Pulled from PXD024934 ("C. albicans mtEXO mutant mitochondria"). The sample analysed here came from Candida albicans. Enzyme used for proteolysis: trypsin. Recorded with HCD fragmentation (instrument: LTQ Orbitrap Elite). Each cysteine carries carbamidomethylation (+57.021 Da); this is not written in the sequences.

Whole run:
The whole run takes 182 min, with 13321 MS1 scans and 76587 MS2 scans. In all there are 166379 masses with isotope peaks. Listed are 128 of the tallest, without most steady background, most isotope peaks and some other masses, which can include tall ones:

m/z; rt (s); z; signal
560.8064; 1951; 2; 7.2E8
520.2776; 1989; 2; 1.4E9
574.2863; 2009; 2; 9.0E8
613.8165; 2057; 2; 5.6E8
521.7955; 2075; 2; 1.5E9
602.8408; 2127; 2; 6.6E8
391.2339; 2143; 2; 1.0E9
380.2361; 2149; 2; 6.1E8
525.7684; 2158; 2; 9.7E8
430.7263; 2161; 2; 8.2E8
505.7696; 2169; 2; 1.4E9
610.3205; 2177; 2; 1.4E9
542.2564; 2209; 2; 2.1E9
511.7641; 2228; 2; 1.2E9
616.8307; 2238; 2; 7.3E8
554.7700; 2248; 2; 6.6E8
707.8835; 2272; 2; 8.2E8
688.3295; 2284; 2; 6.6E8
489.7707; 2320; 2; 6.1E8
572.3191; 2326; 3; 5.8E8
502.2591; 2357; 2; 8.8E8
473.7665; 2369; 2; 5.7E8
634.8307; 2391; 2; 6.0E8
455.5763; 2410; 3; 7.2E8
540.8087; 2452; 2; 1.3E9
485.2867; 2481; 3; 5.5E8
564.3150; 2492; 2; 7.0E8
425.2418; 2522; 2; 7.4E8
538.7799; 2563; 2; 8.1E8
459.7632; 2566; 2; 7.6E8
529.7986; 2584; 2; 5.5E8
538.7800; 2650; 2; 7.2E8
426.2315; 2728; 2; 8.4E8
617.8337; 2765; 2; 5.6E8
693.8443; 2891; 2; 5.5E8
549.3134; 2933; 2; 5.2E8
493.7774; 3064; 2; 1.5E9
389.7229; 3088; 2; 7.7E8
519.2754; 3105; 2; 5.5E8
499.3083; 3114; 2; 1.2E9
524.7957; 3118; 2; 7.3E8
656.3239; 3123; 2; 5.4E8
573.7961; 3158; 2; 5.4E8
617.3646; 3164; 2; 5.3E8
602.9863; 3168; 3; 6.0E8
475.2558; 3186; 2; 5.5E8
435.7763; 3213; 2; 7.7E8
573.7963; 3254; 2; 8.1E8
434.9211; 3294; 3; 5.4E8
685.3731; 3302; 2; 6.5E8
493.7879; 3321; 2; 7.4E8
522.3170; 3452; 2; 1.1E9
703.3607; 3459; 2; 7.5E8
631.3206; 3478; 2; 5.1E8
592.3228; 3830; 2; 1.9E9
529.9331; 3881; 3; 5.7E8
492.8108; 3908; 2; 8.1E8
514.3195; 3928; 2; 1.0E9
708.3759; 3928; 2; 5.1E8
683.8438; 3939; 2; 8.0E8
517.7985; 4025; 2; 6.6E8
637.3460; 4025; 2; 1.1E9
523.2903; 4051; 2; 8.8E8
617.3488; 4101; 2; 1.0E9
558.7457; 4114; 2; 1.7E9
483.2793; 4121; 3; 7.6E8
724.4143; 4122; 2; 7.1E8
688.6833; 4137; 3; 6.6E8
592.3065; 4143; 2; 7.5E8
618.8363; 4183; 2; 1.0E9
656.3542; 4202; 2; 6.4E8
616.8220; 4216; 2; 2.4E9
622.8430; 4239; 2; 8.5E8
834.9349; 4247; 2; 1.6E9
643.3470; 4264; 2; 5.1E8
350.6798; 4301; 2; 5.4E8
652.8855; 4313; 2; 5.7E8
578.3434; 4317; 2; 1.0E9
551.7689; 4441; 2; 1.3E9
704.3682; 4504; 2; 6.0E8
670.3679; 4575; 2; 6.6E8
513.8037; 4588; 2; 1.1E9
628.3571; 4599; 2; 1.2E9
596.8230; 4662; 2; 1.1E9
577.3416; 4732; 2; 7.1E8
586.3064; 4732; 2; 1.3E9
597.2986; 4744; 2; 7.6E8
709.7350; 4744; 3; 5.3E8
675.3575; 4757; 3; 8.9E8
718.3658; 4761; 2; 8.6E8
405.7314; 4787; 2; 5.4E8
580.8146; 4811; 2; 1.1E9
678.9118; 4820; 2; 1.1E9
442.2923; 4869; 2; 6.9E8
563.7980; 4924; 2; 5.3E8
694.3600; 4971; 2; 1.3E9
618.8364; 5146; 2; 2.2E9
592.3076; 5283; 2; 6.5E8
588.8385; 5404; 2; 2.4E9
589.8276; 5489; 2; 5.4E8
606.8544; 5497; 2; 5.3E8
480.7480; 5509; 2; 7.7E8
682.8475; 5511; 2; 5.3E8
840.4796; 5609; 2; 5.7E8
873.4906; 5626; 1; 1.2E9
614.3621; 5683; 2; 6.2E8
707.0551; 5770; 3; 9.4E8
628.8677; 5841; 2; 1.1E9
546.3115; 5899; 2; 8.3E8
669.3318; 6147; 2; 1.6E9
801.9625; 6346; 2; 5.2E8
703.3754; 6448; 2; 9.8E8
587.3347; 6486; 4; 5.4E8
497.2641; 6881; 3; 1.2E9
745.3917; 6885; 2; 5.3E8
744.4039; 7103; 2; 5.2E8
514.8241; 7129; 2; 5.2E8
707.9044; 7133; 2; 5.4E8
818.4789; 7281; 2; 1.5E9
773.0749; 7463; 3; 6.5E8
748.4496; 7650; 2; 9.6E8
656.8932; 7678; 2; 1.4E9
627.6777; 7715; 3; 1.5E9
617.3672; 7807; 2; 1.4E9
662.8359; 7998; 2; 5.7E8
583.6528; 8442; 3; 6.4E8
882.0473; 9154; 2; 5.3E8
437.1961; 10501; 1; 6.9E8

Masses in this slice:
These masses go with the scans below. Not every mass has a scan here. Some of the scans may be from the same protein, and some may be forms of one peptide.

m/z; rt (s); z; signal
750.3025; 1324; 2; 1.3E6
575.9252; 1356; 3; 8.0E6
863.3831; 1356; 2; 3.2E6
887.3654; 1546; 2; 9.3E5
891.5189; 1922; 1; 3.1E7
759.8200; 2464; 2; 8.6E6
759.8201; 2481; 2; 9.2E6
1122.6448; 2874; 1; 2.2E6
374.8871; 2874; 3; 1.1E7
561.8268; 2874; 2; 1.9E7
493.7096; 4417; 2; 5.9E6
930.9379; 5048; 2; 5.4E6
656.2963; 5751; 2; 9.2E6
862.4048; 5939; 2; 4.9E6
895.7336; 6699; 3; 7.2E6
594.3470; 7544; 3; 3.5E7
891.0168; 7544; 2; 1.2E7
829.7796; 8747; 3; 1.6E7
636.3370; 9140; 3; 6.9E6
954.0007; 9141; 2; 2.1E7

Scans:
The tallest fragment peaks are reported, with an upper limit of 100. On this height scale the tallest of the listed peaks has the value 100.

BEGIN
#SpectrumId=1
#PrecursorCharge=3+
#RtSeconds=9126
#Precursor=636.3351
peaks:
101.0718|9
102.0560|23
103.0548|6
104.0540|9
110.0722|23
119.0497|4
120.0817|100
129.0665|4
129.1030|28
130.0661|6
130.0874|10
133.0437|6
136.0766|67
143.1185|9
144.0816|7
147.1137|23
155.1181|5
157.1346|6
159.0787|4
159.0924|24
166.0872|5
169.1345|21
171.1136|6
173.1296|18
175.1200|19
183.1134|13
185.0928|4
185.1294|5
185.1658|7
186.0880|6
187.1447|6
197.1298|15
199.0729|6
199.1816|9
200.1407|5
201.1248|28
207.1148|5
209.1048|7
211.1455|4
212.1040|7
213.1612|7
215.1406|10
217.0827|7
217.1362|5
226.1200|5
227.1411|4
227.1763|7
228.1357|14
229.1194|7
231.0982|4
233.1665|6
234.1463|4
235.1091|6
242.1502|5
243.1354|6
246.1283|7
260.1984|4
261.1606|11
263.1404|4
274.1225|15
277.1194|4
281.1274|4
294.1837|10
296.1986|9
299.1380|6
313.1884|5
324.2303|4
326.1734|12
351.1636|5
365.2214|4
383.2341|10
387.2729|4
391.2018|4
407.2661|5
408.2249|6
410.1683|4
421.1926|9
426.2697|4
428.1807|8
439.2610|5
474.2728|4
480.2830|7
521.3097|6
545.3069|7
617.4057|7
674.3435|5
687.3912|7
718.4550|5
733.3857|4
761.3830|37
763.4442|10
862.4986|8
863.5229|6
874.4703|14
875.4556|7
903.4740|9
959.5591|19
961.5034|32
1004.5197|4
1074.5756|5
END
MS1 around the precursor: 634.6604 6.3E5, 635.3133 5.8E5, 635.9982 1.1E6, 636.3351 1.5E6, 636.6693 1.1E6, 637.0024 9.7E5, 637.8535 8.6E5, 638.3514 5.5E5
Fragment assignments: 102.0560 (Imm-E) | 120.0817 (Imm-F) | 129.1030 (y1-H2O+) | 130.0874 (y1-NH3+) | 133.0437 (a1+) | 147.1137 (y1+) | 246.1283 (a2+) | 261.1606 (y4++) | 274.1225 (b2+) | 281.1274 (int. PNS-H2O) | 294.1837 (y2+) | 296.1986 (int. VPV) | 299.1380 (int. PNS) | 326.1734 (int. EVP) | 391.2018 (y3-NH3+) | 408.2249 (y3+) | 421.1926 (b3+) | 428.1807 (int. PNSE) | 480.2830 (y8++) | 521.3097 (y4+) | 763.4442 (y6+) | 862.4986 (y7+) | 959.5591 (y8+)
Best match: CLFPNSEVPVELLNFK with an M+1 precursor [0.98]
Source protein: Mitochondrial peculiar membrane protein 1 (CAALFM_CR03120WA, A0A1D8PSE0)

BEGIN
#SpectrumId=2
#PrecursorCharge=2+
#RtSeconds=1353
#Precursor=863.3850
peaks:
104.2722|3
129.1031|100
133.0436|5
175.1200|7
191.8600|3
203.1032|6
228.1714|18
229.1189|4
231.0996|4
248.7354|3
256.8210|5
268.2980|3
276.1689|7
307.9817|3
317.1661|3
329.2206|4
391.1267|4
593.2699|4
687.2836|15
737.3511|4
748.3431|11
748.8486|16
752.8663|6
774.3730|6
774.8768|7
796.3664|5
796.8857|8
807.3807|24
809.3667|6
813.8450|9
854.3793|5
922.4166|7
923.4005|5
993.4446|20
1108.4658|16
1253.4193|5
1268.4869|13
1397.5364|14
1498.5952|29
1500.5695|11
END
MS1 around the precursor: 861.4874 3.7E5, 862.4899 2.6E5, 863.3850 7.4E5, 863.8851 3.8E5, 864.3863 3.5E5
Fragment assignments: 133.0436 (Imm-C(cam)) | 175.1200 (y1+) | 203.1032 (int. TE-CO) | 228.1714 (b2+) | 231.0996 (int. TE) | 276.1689 (y2+) | 329.2206 (b3+) | 391.1267 (int. TEC) | 807.3807 (y7+) | 813.8450 (y14++) | 854.3793 (p-H2O++) | 922.4166 (y8+) | 993.4446 (y9+) | 1108.4658 (y10+) | 1268.4869 (y11+) | 1397.5364 (y12+) | 1498.5952 (y13+)
Best match: VKTECDADGNCTVTR [0.99]
Source protein: Mitochondrial peculiar membrane protein 1 (CAALFM_CR03120WA, A0A1D8PSE0)

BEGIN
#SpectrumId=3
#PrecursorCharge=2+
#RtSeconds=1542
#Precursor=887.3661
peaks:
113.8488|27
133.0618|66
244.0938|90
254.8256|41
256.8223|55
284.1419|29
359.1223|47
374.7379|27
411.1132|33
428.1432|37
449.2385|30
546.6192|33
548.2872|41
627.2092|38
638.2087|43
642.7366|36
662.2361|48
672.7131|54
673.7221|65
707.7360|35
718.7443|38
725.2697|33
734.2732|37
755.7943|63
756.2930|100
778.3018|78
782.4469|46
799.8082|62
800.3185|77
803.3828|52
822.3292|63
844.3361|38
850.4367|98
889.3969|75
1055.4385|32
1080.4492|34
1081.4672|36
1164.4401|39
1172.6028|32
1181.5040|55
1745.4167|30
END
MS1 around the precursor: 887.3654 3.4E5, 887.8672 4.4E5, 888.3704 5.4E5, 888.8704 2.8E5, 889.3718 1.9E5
Fragment assignments: 244.0938 (b2+) | 359.1223 (b3+) | 428.1432 (b4-H2O+) | 449.2385 (y4+) | 1080.4492 (y10+) | 1181.5040 (y11+)
Best match: DQDSFTSDNSNNNSTK [0.90]
Source protein: Mitochondrial peculiar membrane protein 1 (CAALFM_CR03120WA, A0A1D8PSE0)

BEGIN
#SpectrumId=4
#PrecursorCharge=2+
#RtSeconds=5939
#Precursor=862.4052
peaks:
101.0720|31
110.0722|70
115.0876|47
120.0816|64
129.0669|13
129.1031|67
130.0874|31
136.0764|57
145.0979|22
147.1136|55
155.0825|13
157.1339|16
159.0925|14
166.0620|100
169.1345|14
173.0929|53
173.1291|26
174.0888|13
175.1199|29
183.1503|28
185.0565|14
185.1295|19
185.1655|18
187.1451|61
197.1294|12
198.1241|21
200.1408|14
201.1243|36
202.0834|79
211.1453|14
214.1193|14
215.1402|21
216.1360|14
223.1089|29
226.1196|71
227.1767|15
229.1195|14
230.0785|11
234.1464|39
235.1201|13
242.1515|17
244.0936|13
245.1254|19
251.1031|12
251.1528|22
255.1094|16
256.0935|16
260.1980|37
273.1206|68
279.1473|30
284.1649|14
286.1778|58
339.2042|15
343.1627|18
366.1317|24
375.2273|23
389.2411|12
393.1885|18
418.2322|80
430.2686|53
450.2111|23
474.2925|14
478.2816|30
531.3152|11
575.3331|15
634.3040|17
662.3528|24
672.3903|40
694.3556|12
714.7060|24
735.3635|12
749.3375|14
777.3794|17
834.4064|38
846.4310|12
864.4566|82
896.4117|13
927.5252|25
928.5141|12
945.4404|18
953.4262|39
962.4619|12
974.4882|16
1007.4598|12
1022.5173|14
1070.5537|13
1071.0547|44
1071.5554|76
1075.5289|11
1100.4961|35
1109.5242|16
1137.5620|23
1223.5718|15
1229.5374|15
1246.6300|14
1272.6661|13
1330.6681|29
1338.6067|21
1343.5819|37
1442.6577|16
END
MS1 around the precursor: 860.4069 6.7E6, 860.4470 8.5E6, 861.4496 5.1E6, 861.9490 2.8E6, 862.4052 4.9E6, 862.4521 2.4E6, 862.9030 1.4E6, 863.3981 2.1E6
Fragment assignments: 101.0720 (Imm-Q) | 120.0816 (Imm-F) | 129.1031 (y1-H2O+) | 130.0874 (y1-NH3+) | 147.1136 (y1+) | 174.0888 (a2+) | 185.0565 (b2-NH3+) | 202.0834 (b2+) | 230.0785 (int. GDG) | 245.1254 (a3+) | 255.1094 (b3-H2O+) | 256.0935 (b3-NH3+) | 260.1980 (y2+) | 273.1206 (b3+) | 343.1627 (int. LDN) | 375.2273 (y3+) | 474.2925 (y4+) | 662.3528 (y6+) | 777.3794 (y7+) | 834.4064 (y8+) | 945.4404 (y9-NH3+) | 962.4619 (y9+) | 1109.5242 (y10+) | 1223.5718 (y11+) | 1338.6067 (y12+)
Best match: NSALDNFQGDGMVDLK [0.99]
Source protein: Mitochondrial peculiar membrane protein 1 (CAALFM_CR03120WA, A0A1D8PSE0)

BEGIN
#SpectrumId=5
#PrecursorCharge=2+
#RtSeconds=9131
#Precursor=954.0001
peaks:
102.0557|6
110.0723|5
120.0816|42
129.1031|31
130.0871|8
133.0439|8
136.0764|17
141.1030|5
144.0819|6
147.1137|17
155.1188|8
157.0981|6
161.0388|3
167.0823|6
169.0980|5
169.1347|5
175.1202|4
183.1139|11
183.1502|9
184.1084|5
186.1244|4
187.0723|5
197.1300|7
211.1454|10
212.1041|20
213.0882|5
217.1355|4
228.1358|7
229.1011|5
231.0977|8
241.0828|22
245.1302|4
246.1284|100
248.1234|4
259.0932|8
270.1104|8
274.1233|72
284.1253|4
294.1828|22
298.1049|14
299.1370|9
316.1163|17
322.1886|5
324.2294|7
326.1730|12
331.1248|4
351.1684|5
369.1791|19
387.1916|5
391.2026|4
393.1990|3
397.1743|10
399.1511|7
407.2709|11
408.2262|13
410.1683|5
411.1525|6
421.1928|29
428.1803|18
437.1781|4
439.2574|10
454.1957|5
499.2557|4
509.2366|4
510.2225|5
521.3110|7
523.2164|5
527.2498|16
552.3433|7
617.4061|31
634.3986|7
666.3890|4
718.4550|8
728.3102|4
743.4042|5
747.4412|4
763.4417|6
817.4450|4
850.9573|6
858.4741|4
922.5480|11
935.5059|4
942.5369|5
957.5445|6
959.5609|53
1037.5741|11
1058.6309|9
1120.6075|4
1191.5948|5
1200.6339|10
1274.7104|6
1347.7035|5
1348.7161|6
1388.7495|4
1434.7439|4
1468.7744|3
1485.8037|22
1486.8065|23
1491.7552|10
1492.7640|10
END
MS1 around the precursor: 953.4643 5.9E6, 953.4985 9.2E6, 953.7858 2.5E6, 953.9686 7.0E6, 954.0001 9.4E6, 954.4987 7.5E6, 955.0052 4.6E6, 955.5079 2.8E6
Fragment assignments: 102.0557 (Imm-E) | 120.0816 (Imm-F) | 129.1031 (y1-H2O+) | 130.0871 (y1-NH3+) | 133.0439 (a1+) | 147.1137 (y1+) | 169.1347 (int. VP-CO) | 184.1084 (int. PN-CO) | 197.1300 (int. VP) | 212.1041 (int. PN) | 217.1355 (int. FP-CO) | 228.1358 (int. LN) | 245.1302 (int. FP) | 246.1284 (a2+) | 274.1233 (b2+) | 294.1828 (y2+) | 299.1370 (int. PNS) | 326.1730 (int. EVP) | 331.1248 (int. NSE) | 391.2026 (y3-NH3+) | 393.1990 (a3+) | 408.2262 (y3+) | 421.1928 (b3+) | 428.1803 (int. PNSE) | 439.2574 (int. PVEL) | 521.3110 (y4+) | 527.2498 (int. PNSEV) | 552.3433 (int. PVELL) | 634.3986 (y5+) | 666.3890 (int. PVELLN) | 743.4042 (y13++) | 763.4417 (y6+) | 942.5369 (y8-NH3+) | 959.5609 (y8+) | 1058.6309 (y9+) | 1274.7104 (y11+) | 1388.7495 (y12+) | 1468.7744 (y13-NH3+) | 1485.8037 (y13+) | 1486.8065 (y13+ isotope)
Best match: CLFPNSEVPVELLNFK with an M+1 precursor [0.99]
Source protein: Mitochondrial peculiar membrane protein 1 (CAALFM_CR03120WA, A0A1D8PSE0)

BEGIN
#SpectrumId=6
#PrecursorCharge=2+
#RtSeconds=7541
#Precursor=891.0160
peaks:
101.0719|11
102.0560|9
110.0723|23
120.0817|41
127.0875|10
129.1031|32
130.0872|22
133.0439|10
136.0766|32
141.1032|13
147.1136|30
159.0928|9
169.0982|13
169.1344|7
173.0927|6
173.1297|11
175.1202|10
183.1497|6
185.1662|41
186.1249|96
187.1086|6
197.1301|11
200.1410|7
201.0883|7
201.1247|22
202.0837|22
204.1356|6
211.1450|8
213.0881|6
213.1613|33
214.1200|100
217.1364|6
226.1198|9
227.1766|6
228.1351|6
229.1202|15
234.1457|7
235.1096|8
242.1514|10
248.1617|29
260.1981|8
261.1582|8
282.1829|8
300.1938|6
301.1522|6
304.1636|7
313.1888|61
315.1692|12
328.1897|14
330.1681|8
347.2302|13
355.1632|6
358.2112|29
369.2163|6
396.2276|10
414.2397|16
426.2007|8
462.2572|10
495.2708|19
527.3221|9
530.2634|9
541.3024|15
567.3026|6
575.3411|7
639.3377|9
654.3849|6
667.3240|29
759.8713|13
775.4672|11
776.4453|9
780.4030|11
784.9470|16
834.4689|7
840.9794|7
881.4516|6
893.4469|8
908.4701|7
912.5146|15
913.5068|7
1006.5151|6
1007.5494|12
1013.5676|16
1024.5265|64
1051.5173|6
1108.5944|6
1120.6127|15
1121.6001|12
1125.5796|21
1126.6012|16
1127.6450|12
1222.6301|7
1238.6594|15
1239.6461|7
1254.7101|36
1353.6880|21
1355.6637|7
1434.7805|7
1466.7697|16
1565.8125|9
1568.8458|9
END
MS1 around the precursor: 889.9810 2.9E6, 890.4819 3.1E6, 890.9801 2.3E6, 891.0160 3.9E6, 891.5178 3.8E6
Fragment assignments: 110.0723 (Imm-H) | 129.1031 (y1-H2O+) | 130.0872 (y1-NH3+) | 147.1136 (y1+) | 185.1662 (a2+) | 213.1613 (b2+) | 242.1514 (int. LGA) | 248.1617 (y2+) | 282.1829 (b3-H2O+) | 300.1938 (b3+) | 301.1522 (int. VSN) | 315.1692 (int. SNL) | 328.1897 (int. LDV) | 347.2302 (y3+) | 396.2276 (b4-H2O+) | 414.2397 (b4+) | 462.2572 (y4+) | 495.2708 (b10-NH3++) | 527.3221 (b5+) | 575.3411 (y5+) | 775.4672 (y7+) | 784.9470 (y15++) | 834.4689 (y16++) | 912.5146 (y8+) | 1013.5676 (y9+) | 1254.7101 (y12+) | 1434.7805 (b14+)
Best match: IVSNLGALTHSILDVTK [0.99]
Source protein: Mitochondrial peculiar membrane protein 1 (CAALFM_CR03120WA, A0A1D8PSE0)
Likely co-fragmented peptide: NVVLDLTPFLGDHPGGK/2 at m/z 889.98, with 204.1356 (y2+) | 214.1200 (b2+) | 261.1582 (y3+) | 313.1888 (b3+) | 358.2112 (y4+) | 541.3024 (b5+) | 654.3849 (b6+) | 667.3240 (y7+) | 780.4030 (y8+) | 1024.5265 (y10+) | 1125.5796 (y11+) | 1238.6594 (y12+) | 1353.6880 (y13+) | 1466.7697 (y14+)

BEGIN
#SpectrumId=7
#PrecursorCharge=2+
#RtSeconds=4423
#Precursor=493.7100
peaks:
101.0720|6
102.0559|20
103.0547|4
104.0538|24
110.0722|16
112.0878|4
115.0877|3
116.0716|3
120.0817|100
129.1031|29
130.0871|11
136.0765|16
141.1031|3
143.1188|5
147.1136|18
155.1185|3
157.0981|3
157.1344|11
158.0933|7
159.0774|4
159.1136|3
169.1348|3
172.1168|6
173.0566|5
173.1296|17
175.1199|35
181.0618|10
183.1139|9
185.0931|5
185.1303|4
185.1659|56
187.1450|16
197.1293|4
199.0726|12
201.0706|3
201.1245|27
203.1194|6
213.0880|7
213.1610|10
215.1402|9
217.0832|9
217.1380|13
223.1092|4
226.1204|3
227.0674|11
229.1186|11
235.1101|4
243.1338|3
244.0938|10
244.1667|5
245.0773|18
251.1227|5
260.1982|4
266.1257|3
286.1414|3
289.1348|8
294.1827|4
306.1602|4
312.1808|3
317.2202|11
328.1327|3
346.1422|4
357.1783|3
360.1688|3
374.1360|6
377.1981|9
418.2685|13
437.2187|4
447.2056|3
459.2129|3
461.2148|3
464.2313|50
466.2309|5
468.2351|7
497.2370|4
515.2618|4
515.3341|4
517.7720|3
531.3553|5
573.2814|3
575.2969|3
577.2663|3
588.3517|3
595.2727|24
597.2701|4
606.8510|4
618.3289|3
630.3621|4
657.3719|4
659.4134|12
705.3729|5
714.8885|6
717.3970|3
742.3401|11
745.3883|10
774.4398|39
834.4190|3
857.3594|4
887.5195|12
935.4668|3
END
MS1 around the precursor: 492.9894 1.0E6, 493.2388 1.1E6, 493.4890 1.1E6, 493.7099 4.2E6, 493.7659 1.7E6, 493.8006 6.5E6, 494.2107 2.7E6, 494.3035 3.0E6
Fragment assignments: 102.0559 (a1+) | 104.0538 (Imm-M) | 112.0878 (Imm-R-NH3) | 120.0817 (Imm-F) | 158.0933 (y1-NH3+) | 175.1199 (y1+) | 217.0832 (a2+) | 227.0674 (b2-H2O+) | 245.0773 (b2+) | 289.1348 (y2-NH3+) | 306.1602 (y2+) | 360.1688 (y3-NH3+) | 374.1360 (b3-H2O+) | 377.1981 (y3+) | 447.2056 (y4-NH3+) | 464.2313 (y4+) | 577.2663 (y5-H2O+) | 595.2727 (y5+) | 742.3401 (y6+) | 857.3594 (y7+)
Best match: EDFMSAMR [0.99]
Source protein: Mitochondrial peculiar membrane protein 1 (CAALFM_CR03120WA, A0A1D8PSE0)
Likely co-fragmented peptide: VLDGALTGLK/2 at m/z 493.80, with 147.1136 (y1+) | 213.1610 (b2+) | 260.1982 (y2+) | 317.2202 (y3+) | 418.2685 (y4+) | 531.3553 (y5+) | 659.4134 (y7+) | 774.4398 (y8+) | 887.5195 (y9+)

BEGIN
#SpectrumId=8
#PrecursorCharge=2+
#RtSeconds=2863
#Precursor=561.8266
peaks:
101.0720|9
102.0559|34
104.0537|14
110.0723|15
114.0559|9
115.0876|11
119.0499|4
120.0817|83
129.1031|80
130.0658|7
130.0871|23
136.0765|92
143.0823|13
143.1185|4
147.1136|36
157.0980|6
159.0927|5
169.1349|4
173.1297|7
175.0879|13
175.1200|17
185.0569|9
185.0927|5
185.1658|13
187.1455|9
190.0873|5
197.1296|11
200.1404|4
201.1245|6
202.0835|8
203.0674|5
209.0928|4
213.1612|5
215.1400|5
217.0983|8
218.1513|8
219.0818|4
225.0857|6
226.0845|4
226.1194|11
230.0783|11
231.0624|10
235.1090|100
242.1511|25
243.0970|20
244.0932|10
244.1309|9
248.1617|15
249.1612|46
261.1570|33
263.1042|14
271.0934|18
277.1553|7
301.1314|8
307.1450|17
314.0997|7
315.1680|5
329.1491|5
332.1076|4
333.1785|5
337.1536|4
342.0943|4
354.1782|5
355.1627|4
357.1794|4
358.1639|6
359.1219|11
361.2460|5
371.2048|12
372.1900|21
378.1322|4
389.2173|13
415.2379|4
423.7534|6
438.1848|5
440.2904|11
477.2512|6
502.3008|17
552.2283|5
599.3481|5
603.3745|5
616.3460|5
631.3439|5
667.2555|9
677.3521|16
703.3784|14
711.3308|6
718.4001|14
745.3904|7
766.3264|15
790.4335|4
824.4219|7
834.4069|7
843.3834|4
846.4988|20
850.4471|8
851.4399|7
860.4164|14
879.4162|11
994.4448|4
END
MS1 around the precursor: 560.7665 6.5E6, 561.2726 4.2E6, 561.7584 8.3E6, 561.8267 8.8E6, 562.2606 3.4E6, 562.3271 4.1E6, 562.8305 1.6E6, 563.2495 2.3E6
Fragment assignments: 102.0559 (Imm-E) | 129.1031 (y1-H2O+) | 130.0871 (y1-NH3+) | 136.0765 (Imm-Y) | 147.1136 (y1+) | 248.1617 (y2+) | 249.1612 (a2+) | 277.1553 (b2+) | 358.1639 (int. DEI) | 361.2460 (y3+) | 415.2379 (y7-NH3++) | 423.7534 (y7++) | 603.3745 (y5+) | 718.4001 (y6+) | 846.4988 (y7+)
Best match: YLKDEILTK [0.99]
Source protein: Mitochondrial peculiar membrane protein 1 (CAALFM_CR03120WA, A0A1D8PSE0)
Likely co-fragmented peptide: AAVIVDNMCK/2 at m/z 560.78, with 143.0823 (b2+) | 242.1511 (b3+) | 307.1450 (y2+) | 438.1848 (y3+) | 552.2283 (y4+) | 667.2555 (y5+) | 766.3264 (y6+) | 879.4162 (y7+)

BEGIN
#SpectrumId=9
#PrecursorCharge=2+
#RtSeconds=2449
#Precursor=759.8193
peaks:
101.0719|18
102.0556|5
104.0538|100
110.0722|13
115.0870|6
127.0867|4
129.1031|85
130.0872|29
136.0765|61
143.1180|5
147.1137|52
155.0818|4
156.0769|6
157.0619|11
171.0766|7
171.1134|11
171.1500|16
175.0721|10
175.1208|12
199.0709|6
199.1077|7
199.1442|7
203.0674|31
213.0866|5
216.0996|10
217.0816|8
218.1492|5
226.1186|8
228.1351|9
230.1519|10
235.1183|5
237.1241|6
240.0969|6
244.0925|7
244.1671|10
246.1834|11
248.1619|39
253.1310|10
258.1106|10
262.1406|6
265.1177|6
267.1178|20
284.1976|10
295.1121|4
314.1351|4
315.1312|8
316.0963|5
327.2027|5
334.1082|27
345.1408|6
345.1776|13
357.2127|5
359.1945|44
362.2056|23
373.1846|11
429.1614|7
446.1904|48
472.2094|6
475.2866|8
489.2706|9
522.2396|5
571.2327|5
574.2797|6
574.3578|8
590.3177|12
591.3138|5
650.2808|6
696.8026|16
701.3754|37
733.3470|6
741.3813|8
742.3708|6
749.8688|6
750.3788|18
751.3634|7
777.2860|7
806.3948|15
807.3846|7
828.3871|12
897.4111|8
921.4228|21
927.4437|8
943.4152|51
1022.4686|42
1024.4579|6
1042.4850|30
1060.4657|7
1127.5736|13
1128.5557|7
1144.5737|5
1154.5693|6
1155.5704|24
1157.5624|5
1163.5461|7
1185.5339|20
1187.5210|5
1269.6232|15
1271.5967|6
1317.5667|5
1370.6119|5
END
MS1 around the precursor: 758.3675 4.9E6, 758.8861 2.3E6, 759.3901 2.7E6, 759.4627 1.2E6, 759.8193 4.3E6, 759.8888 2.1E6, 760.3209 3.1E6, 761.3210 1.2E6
Fragment assignments: 102.0556 (Imm-E) | 104.0538 (Imm-M) | 129.1031 (y1-H2O+) | 130.0872 (y1-NH3+) | 136.0765 (Imm-Y) | 147.1137 (y1+) | 175.0721 (a2+) | 203.0674 (b2+) | 246.1834 (y2+) | 316.0963 (b3-H2O+) | 334.1082 (b3+) | 345.1408 (int. ETN) | 357.2127 (y3-H2O+) | 489.2706 (y4+) | 590.3177 (y5+) | 650.2808 (y11-NH3++) | 806.3948 (y7+) | 921.4228 (y8+) | 1022.4686 (y9+) | 1185.5339 (y10+)
Best match: SDMYTDSETNEVK [0.99]
Source protein: Mitochondrial peculiar membrane protein 1 (CAALFM_CR03120WA, A0A1D8PSE0)

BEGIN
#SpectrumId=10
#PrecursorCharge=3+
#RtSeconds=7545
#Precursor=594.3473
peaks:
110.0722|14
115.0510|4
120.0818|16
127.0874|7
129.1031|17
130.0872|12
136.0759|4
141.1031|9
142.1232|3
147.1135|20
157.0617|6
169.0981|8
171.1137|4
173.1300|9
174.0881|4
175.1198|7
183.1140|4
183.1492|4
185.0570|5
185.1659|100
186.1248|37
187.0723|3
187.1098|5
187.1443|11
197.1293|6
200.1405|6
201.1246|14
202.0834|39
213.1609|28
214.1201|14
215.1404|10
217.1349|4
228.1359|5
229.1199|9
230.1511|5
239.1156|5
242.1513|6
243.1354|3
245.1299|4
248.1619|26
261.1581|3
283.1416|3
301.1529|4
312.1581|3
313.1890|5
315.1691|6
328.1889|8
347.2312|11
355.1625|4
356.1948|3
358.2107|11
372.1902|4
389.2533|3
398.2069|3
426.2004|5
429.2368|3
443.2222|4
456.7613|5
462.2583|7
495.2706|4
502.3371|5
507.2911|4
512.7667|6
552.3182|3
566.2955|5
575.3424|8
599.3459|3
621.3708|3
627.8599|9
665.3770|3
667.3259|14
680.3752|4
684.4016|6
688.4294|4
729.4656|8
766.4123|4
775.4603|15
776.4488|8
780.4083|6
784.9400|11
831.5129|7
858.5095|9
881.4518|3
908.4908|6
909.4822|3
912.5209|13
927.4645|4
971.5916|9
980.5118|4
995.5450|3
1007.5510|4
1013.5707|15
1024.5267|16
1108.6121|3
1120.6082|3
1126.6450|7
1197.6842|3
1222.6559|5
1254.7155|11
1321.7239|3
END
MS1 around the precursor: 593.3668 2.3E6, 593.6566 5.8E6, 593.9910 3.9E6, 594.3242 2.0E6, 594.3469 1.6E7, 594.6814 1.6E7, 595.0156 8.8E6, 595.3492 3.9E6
Same neutral mass as scan 6, in a different charge state and at about the same time. Recurring here: scan 6's y3+, y4+, y5+, y7+, y8+, y9+, y12+ and y15++.
Fragment assignments: 110.0722 (Imm-H) | 129.1031 (y1-H2O+) | 130.0872 (y1-NH3+) | 147.1135 (y1+) | 169.0981 (int. VS-H2O) | 171.1137 (int. LG) | 173.1300 (int. SI-CO) | 174.0881 (int. SN-CO) | 183.1140 (int. SI-H2O) | 185.1659 (a2+) | 187.1098 (int. VS) | 187.1443 (int. LT-CO) | 197.1293 (int. LT-H2O) | 200.1405 (int. NL-CO) | 201.1246 (int. SI) | 202.0834 (int. SN) | 213.1609 (b2+) | 215.1404 (int. LT) | 228.1359 (int. NL) | 229.1199 (int. LD) | 230.1511 (y2-H2O+) | 239.1156 (int. TH) | 242.1513 (int. LGA) | 248.1619 (y2+) | 283.1416 (int. VSN-H2O) | 301.1529 (int. VSN) | 315.1691 (int. SNL) | 328.1889 (int. LDV) | 347.2312 (y3+) | 356.1948 (int. NLGA) | 372.1902 (int. SNLG) | 429.2368 (int. SILD) | 456.7613 (y8++) | 462.2583 (y4+) | 507.2911 (y9++) | 575.3424 (y5+) | 599.3459 (y11++) | 627.8599 (y12++) | 684.4016 (y13++) | 688.4294 (y6+) | 775.4603 (y7+) | 784.9400 (y15++) | 912.5209 (y8+) | 1013.5707 (y9+) | 1126.6450 (y10+) | 1197.6842 (y11+) | 1254.7155 (y12+)
Best match: IVSNLGALTHSILDVTK [0.99]
Source protein: Mitochondrial peculiar membrane protein 1 (CAALFM_CR03120WA, A0A1D8PSE0)

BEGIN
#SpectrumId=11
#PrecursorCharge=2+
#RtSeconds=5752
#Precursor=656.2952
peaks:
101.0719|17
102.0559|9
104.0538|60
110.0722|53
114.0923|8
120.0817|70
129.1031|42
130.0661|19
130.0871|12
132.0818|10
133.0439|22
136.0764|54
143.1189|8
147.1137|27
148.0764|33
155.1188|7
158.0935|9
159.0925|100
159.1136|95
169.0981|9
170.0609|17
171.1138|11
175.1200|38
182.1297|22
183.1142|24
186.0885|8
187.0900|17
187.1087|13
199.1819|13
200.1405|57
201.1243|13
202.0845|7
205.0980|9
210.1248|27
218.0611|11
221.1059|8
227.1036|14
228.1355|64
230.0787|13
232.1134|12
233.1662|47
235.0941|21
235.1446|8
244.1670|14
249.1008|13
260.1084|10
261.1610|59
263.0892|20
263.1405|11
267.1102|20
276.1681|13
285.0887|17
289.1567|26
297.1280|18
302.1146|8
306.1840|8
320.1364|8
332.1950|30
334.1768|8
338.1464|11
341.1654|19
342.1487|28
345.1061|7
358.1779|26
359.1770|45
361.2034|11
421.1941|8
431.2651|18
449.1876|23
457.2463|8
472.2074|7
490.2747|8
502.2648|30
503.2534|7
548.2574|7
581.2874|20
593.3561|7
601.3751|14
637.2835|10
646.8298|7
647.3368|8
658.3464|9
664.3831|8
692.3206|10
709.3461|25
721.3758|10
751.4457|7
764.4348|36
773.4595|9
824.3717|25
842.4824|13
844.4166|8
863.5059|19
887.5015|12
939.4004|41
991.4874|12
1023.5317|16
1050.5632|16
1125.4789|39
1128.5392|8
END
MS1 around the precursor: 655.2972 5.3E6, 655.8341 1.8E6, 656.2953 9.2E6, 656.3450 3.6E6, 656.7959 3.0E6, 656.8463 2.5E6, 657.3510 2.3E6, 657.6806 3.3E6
Fragment assignments: 101.0719 (Imm-Q) | 136.0764 (Imm-Y) | 158.0935 (y1-NH3+) | 159.0925 (Imm-W) | 159.1136 (a2+) | 169.0981 (b2-H2O+) | 175.1200 (y1+) | 187.1087 (b2+) | 361.2034 (y2+) | 581.2874 (y4+) | 692.3206 (y5-NH3+) | 709.3461 (y5+) | 824.3717 (y6+) | 939.4004 (y7+) | 1125.4789 (y8+)
Best match: SVWDDQGYWR [0.99]
Source protein: Mitochondrial peculiar membrane protein 1 (CAALFM_CR03120WA, A0A1D8PSE0)

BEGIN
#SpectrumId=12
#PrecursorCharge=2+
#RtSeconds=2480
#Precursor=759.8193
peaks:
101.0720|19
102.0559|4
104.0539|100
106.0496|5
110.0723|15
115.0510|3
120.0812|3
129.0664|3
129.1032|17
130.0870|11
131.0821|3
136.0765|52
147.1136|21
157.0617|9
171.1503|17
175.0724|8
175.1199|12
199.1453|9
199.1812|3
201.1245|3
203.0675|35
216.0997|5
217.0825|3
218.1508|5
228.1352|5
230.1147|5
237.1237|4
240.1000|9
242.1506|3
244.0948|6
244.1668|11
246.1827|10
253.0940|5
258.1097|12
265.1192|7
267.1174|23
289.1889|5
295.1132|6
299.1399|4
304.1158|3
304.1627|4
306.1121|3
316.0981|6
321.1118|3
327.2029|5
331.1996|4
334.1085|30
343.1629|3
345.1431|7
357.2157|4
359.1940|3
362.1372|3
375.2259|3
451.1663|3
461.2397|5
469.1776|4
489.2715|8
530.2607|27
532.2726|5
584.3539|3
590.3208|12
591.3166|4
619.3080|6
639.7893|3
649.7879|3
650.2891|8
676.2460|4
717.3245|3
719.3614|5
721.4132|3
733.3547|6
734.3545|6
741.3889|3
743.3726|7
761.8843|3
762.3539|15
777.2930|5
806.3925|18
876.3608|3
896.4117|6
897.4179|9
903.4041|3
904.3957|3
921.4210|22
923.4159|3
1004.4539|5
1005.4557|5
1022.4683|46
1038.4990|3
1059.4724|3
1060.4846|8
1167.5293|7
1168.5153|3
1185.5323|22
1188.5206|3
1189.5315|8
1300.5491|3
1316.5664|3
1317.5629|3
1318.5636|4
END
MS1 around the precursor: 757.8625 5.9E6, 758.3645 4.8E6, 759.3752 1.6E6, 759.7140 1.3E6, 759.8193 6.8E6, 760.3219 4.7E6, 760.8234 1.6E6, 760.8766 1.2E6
The same precursor as scan 9. Shared peaks include that scan's y1+, y2+, y4+, y5+, y7+, y8+, y9+ and y10+.
Fragment assignments: 102.0559 (Imm-E) | 104.0539 (Imm-M) | 129.1032 (y1-H2O+) | 130.0870 (y1-NH3+) | 136.0765 (Imm-Y) | 147.1136 (y1+) | 175.0724 (a2+) | 203.0675 (b2+) | 216.0997 (int. TN) | 217.0825 (int. TD) | 237.1237 (int. YT-CO) | 244.0948 (int. NE) | 246.1827 (y2+) | 265.1192 (int. YT) | 267.1174 (int. MY-CO) | 295.1132 (int. MY) | 304.1158 (int. TDS) | 306.1121 (a3+) | 316.0981 (b3-H2O+) | 334.1085 (b3+) | 343.1629 (int. NEV) | 345.1431 (int. ETN) | 357.2157 (y3-H2O+) | 375.2259 (y3+) | 489.2715 (y4+) | 590.3208 (y5+) | 649.7879 (y11-H2O++) | 719.3614 (y6+) | 806.3925 (y7+) | 903.4041 (y8-H2O+) | 904.3957 (y8-NH3+) | 921.4210 (y8+) | 1004.4539 (y9-H2O+) | 1005.4557 (y9-H2O+ isotope) | 1022.4683 (y9+) | 1167.5293 (y10-H2O+) | 1168.5153 (y10-NH3+) | 1185.5323 (y10+) | 1316.5664 (y11+) | 1317.5629 (y11+ isotope) | 1318.5636 (y11+ 2nd isotope)
Best match: SDMYTDSETNEVK [0.99]
Source protein: Mitochondrial peculiar membrane protein 1 (CAALFM_CR03120WA, A0A1D8PSE0)

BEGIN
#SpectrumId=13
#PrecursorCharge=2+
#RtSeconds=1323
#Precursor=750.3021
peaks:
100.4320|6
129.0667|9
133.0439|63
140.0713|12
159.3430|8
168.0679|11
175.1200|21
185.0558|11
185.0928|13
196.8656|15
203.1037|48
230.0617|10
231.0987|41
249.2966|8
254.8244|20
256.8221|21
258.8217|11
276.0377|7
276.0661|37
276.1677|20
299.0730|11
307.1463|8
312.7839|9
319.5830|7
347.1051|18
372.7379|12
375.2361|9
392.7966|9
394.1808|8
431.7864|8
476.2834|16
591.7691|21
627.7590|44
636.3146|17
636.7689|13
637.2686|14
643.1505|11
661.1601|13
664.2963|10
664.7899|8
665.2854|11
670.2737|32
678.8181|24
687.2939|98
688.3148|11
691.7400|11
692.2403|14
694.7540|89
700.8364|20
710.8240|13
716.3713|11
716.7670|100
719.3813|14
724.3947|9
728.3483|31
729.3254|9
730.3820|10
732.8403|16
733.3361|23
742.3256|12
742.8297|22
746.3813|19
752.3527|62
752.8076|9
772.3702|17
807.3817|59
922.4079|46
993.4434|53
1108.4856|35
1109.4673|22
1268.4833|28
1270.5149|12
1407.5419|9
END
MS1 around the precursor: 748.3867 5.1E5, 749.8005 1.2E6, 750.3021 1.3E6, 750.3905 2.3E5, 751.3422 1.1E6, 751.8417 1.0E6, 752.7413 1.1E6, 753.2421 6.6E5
Fragment assignments: 133.0439 (Imm-C(cam)) | 175.1200 (y1+) | 203.1037 (a2+) | 231.0987 (b2+) | 276.1677 (y2+) | 347.1051 (int. CDA) | 375.2361 (y3+) | 476.2834 (y4+) | 636.3146 (y5+) | 733.3361 (y6-NH3+) | 807.3817 (y7+) | 922.4079 (y8+) | 993.4434 (y9+)
Best match: TECDADGNCTVTR with an M+1 precursor [0.99]
Source protein: Mitochondrial peculiar membrane protein 1 (CAALFM_CR03120WA, A0A1D8PSE0)

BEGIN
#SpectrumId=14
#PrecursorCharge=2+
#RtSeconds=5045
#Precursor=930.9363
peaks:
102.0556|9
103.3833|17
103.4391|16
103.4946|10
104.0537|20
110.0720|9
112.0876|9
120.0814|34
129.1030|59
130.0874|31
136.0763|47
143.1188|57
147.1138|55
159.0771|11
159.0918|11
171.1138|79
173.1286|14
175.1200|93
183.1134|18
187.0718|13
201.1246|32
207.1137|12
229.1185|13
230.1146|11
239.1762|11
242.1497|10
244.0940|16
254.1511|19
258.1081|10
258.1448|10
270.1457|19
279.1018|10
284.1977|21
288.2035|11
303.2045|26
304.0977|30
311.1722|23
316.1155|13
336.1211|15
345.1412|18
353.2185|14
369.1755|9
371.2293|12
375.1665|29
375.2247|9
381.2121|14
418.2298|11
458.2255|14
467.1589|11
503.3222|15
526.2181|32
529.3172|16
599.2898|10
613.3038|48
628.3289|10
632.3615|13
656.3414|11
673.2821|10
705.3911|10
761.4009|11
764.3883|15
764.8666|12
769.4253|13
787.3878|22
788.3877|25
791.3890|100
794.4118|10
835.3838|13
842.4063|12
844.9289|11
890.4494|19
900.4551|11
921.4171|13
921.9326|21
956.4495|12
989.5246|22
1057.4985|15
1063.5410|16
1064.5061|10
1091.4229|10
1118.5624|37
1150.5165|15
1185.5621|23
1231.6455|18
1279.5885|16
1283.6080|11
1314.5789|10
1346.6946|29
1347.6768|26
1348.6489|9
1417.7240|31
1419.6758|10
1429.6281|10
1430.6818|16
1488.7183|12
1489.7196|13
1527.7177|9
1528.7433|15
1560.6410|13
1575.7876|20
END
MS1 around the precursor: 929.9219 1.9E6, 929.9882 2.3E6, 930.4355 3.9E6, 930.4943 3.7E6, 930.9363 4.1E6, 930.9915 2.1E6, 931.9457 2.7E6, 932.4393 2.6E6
Fragment assignments: 110.0720 (Imm-H) | 112.0876 (Imm-R-NH3) | 120.0814 (Imm-F) | 136.0763 (Imm-Y) | 175.1200 (y1+) | 288.2035 (y2+) | 529.3172 (y5+) | 900.4551 (y8+) | 921.4171 (p-H2O++) | 921.9326 (p-NH3++) | 1063.5410 (y9+) | 1283.6080 (y11+) | 1430.6818 (y12+) | 1527.7177 (y13+)
Best match: SGSTPFGYYAYHGPSIR with an M+1 precursor [0.50]; or another sequence or form [0.50]
Source protein: Mitochondrial peculiar membrane protein 1 (CAALFM_CR03120WA, A0A1D8PSE0), if the peptide is right

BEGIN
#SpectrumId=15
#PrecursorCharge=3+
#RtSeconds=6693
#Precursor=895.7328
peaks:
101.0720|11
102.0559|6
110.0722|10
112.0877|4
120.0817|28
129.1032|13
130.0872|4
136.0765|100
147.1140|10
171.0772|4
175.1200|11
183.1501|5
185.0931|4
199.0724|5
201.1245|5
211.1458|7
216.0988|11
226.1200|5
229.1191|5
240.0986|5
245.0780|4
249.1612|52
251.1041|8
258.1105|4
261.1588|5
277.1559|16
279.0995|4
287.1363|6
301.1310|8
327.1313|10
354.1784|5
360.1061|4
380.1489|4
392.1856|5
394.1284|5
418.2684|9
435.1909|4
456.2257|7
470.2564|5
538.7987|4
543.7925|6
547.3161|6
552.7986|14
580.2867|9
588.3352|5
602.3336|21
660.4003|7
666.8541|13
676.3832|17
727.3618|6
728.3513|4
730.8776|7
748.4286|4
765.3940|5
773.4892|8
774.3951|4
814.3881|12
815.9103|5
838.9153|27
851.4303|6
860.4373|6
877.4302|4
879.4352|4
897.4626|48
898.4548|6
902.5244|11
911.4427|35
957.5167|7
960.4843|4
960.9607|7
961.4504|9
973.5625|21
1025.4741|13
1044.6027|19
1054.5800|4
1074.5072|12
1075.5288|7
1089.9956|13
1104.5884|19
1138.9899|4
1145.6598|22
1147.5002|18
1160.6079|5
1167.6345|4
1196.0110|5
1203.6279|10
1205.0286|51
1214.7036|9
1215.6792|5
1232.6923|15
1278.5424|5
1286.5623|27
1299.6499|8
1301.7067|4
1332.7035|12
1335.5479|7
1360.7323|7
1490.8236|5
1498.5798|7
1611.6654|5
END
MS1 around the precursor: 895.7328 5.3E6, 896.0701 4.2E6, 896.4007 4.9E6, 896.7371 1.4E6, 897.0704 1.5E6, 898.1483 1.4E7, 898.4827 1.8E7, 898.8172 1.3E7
Fragment assignments: 101.0720 (Imm-Q) | 102.0559 (Imm-E) | 112.0877 (Imm-R-NH3) | 120.0817 (Imm-F) | 136.0765 (Imm-Y) | 175.1200 (y1+) | 185.0931 (int. PS) | 245.0780 (int. DE) | 249.1612 (a2+) | 251.1041 (int. YD-CO) | 261.1588 (int. LF) | 277.1559 (b2+) | 279.0995 (int. YD) | 360.1061 (int. DDE) | 392.1856 (b3+) | 394.1284 (int. YDD) | 456.2257 (y7++) | 580.2867 (y4+) | 727.3618 (y5+) | 814.3881 (y6+) | 838.9153 (y13++) | 911.4427 (y7+) | 960.9607 (y15++) | 1025.4741 (y16++) | 1074.5072 (y8+) | 1089.9956 (y17++) | 1138.9899 (y18-NH3++) | 1147.5002 (y18++) | 1196.0110 (y19-H2O++) | 1205.0286 (y19++) | 1286.5623 (y20++)
Best match: IYDDEEEDGRLFEYPSFYQNR [0.99]
Source protein: Mitochondrial peculiar membrane protein 1 (CAALFM_CR03120WA, A0A1D8PSE0)

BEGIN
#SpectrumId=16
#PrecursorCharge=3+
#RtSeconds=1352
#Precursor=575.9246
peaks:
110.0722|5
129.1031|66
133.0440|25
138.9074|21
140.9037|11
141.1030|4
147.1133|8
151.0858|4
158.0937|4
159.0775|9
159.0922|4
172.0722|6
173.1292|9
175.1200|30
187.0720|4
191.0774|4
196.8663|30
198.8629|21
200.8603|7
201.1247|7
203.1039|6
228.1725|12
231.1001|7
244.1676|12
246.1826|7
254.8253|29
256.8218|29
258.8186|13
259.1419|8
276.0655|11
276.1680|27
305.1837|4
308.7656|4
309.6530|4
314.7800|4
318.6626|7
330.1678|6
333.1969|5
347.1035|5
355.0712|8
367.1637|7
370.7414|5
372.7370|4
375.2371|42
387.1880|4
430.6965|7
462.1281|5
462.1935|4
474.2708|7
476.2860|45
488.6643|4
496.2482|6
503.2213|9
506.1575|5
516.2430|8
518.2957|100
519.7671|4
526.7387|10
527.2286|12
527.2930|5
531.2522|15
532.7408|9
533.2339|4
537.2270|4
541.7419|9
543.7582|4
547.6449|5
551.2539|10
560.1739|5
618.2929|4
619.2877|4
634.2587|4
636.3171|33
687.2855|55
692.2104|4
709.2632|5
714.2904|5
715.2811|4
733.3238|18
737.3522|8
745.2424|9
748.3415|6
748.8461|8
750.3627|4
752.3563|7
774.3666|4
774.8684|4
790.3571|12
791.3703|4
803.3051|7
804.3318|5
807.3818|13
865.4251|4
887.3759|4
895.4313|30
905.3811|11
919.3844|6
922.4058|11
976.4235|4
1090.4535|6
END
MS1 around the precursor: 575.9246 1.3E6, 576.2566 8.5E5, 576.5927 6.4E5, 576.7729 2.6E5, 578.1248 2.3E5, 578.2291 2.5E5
The same neutral mass as scan 2, at another charge and at about the same time. Recurring here: scan 2's b2+, y1+, y2+, y7+ and y8+.
Fragment assignments: 133.0440 (Imm-C(cam)) | 158.0937 (y1-NH3+) | 175.1200 (y1+) | 228.1725 (b2+) | 259.1419 (y2-NH3+) | 276.1680 (y2+) | 309.6530 (b5++) | 318.6626 (y5++) | 347.1035 (int. CDA) | 367.1637 (b6++) | 375.2371 (y3+) | 462.1281 (int. CDAD) | 476.2860 (y4+) | 506.1575 (int. TECD) | 618.2929 (b5+) | 619.2877 (y5-NH3+) | 636.3171 (y5+) | 733.3238 (b6+) | 750.3627 (y6+) | 790.3571 (y7-NH3+) | 807.3818 (y7+) | 905.3811 (y8-NH3+) | 919.3844 (b8+) | 922.4058 (y8+) | 1090.4535 (b10+)
Best match: VKTECDADGNCTVTR [0.98]
Source protein: Mitochondrial peculiar membrane protein 1 (CAALFM_CR03120WA, A0A1D8PSE0)

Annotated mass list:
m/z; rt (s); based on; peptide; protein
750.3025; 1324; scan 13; TECDADGNCTVTR with an M+1 precursor; Mitochondrial peculiar membrane protein 1 (A0A1D8PSE0)
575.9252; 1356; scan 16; VKTECDADGNCTVTR; Mitochondrial peculiar membrane protein 1 (A0A1D8PSE0)
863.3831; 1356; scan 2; VKTECDADGNCTVTR; Mitochondrial peculiar membrane protein 1 (A0A1D8PSE0)
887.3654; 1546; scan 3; DQDSFTSDNSNNNSTK; Mitochondrial peculiar membrane protein 1 (A0A1D8PSE0)
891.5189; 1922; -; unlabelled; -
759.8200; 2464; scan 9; SDMYTDSETNEVK; Mitochondrial peculiar membrane protein 1 (A0A1D8PSE0)
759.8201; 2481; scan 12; SDMYTDSETNEVK; Mitochondrial peculiar membrane protein 1 (A0A1D8PSE0)
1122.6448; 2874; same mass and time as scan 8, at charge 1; YLKDEILTK; Mitochondrial peculiar membrane protein 1 (A0A1D8PSE0)
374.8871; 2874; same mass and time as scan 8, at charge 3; YLKDEILTK; Mitochondrial peculiar membrane protein 1 (A0A1D8PSE0)
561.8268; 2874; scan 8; YLKDEILTK; Mitochondrial peculiar membrane protein 1 (A0A1D8PSE0)
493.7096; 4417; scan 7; EDFMSAMR; Mitochondrial peculiar membrane protein 1 (A0A1D8PSE0)
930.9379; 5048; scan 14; SGSTPFGYYAYHGPSIR with an M+1 precursor (only a guess); Mitochondrial peculiar membrane protein 1 (A0A1D8PSE0), if the peptide is right
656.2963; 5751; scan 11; SVWDDQGYWR; Mitochondrial peculiar membrane protein 1 (A0A1D8PSE0)
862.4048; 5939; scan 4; NSALDNFQGDGMVDLK; Mitochondrial peculiar membrane protein 1 (A0A1D8PSE0)
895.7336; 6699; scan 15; IYDDEEEDGRLFEYPSFYQNR; Mitochondrial peculiar membrane protein 1 (A0A1D8PSE0)
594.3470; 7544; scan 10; IVSNLGALTHSILDVTK; Mitochondrial peculiar membrane protein 1 (A0A1D8PSE0)
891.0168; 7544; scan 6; IVSNLGALTHSILDVTK; Mitochondrial peculiar membrane protein 1 (A0A1D8PSE0)
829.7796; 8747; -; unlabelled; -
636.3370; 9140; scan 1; CLFPNSEVPVELLNFK with an M+1 precursor; Mitochondrial peculiar membrane protein 1 (A0A1D8PSE0)
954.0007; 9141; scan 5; CLFPNSEVPVELLNFK with an M+1 precursor; Mitochondrial peculiar membrane protein 1 (A0A1D8PSE0)

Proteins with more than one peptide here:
- Scans 1, 2, 3, 4, 5, 6, 7, 8, 9, 10, 11, 12, 13, 15 and 16: 11 peptides of Mitochondrial peculiar membrane protein 1 (CAALFM_CR03120WA, A0A1D8PSE0). These scans cover residues 6-21, 33-49, 70-90, 152-177, 180-196, 198-213, 267-279 and 283-297 of its 322 residues. Scan 14 may belong here too.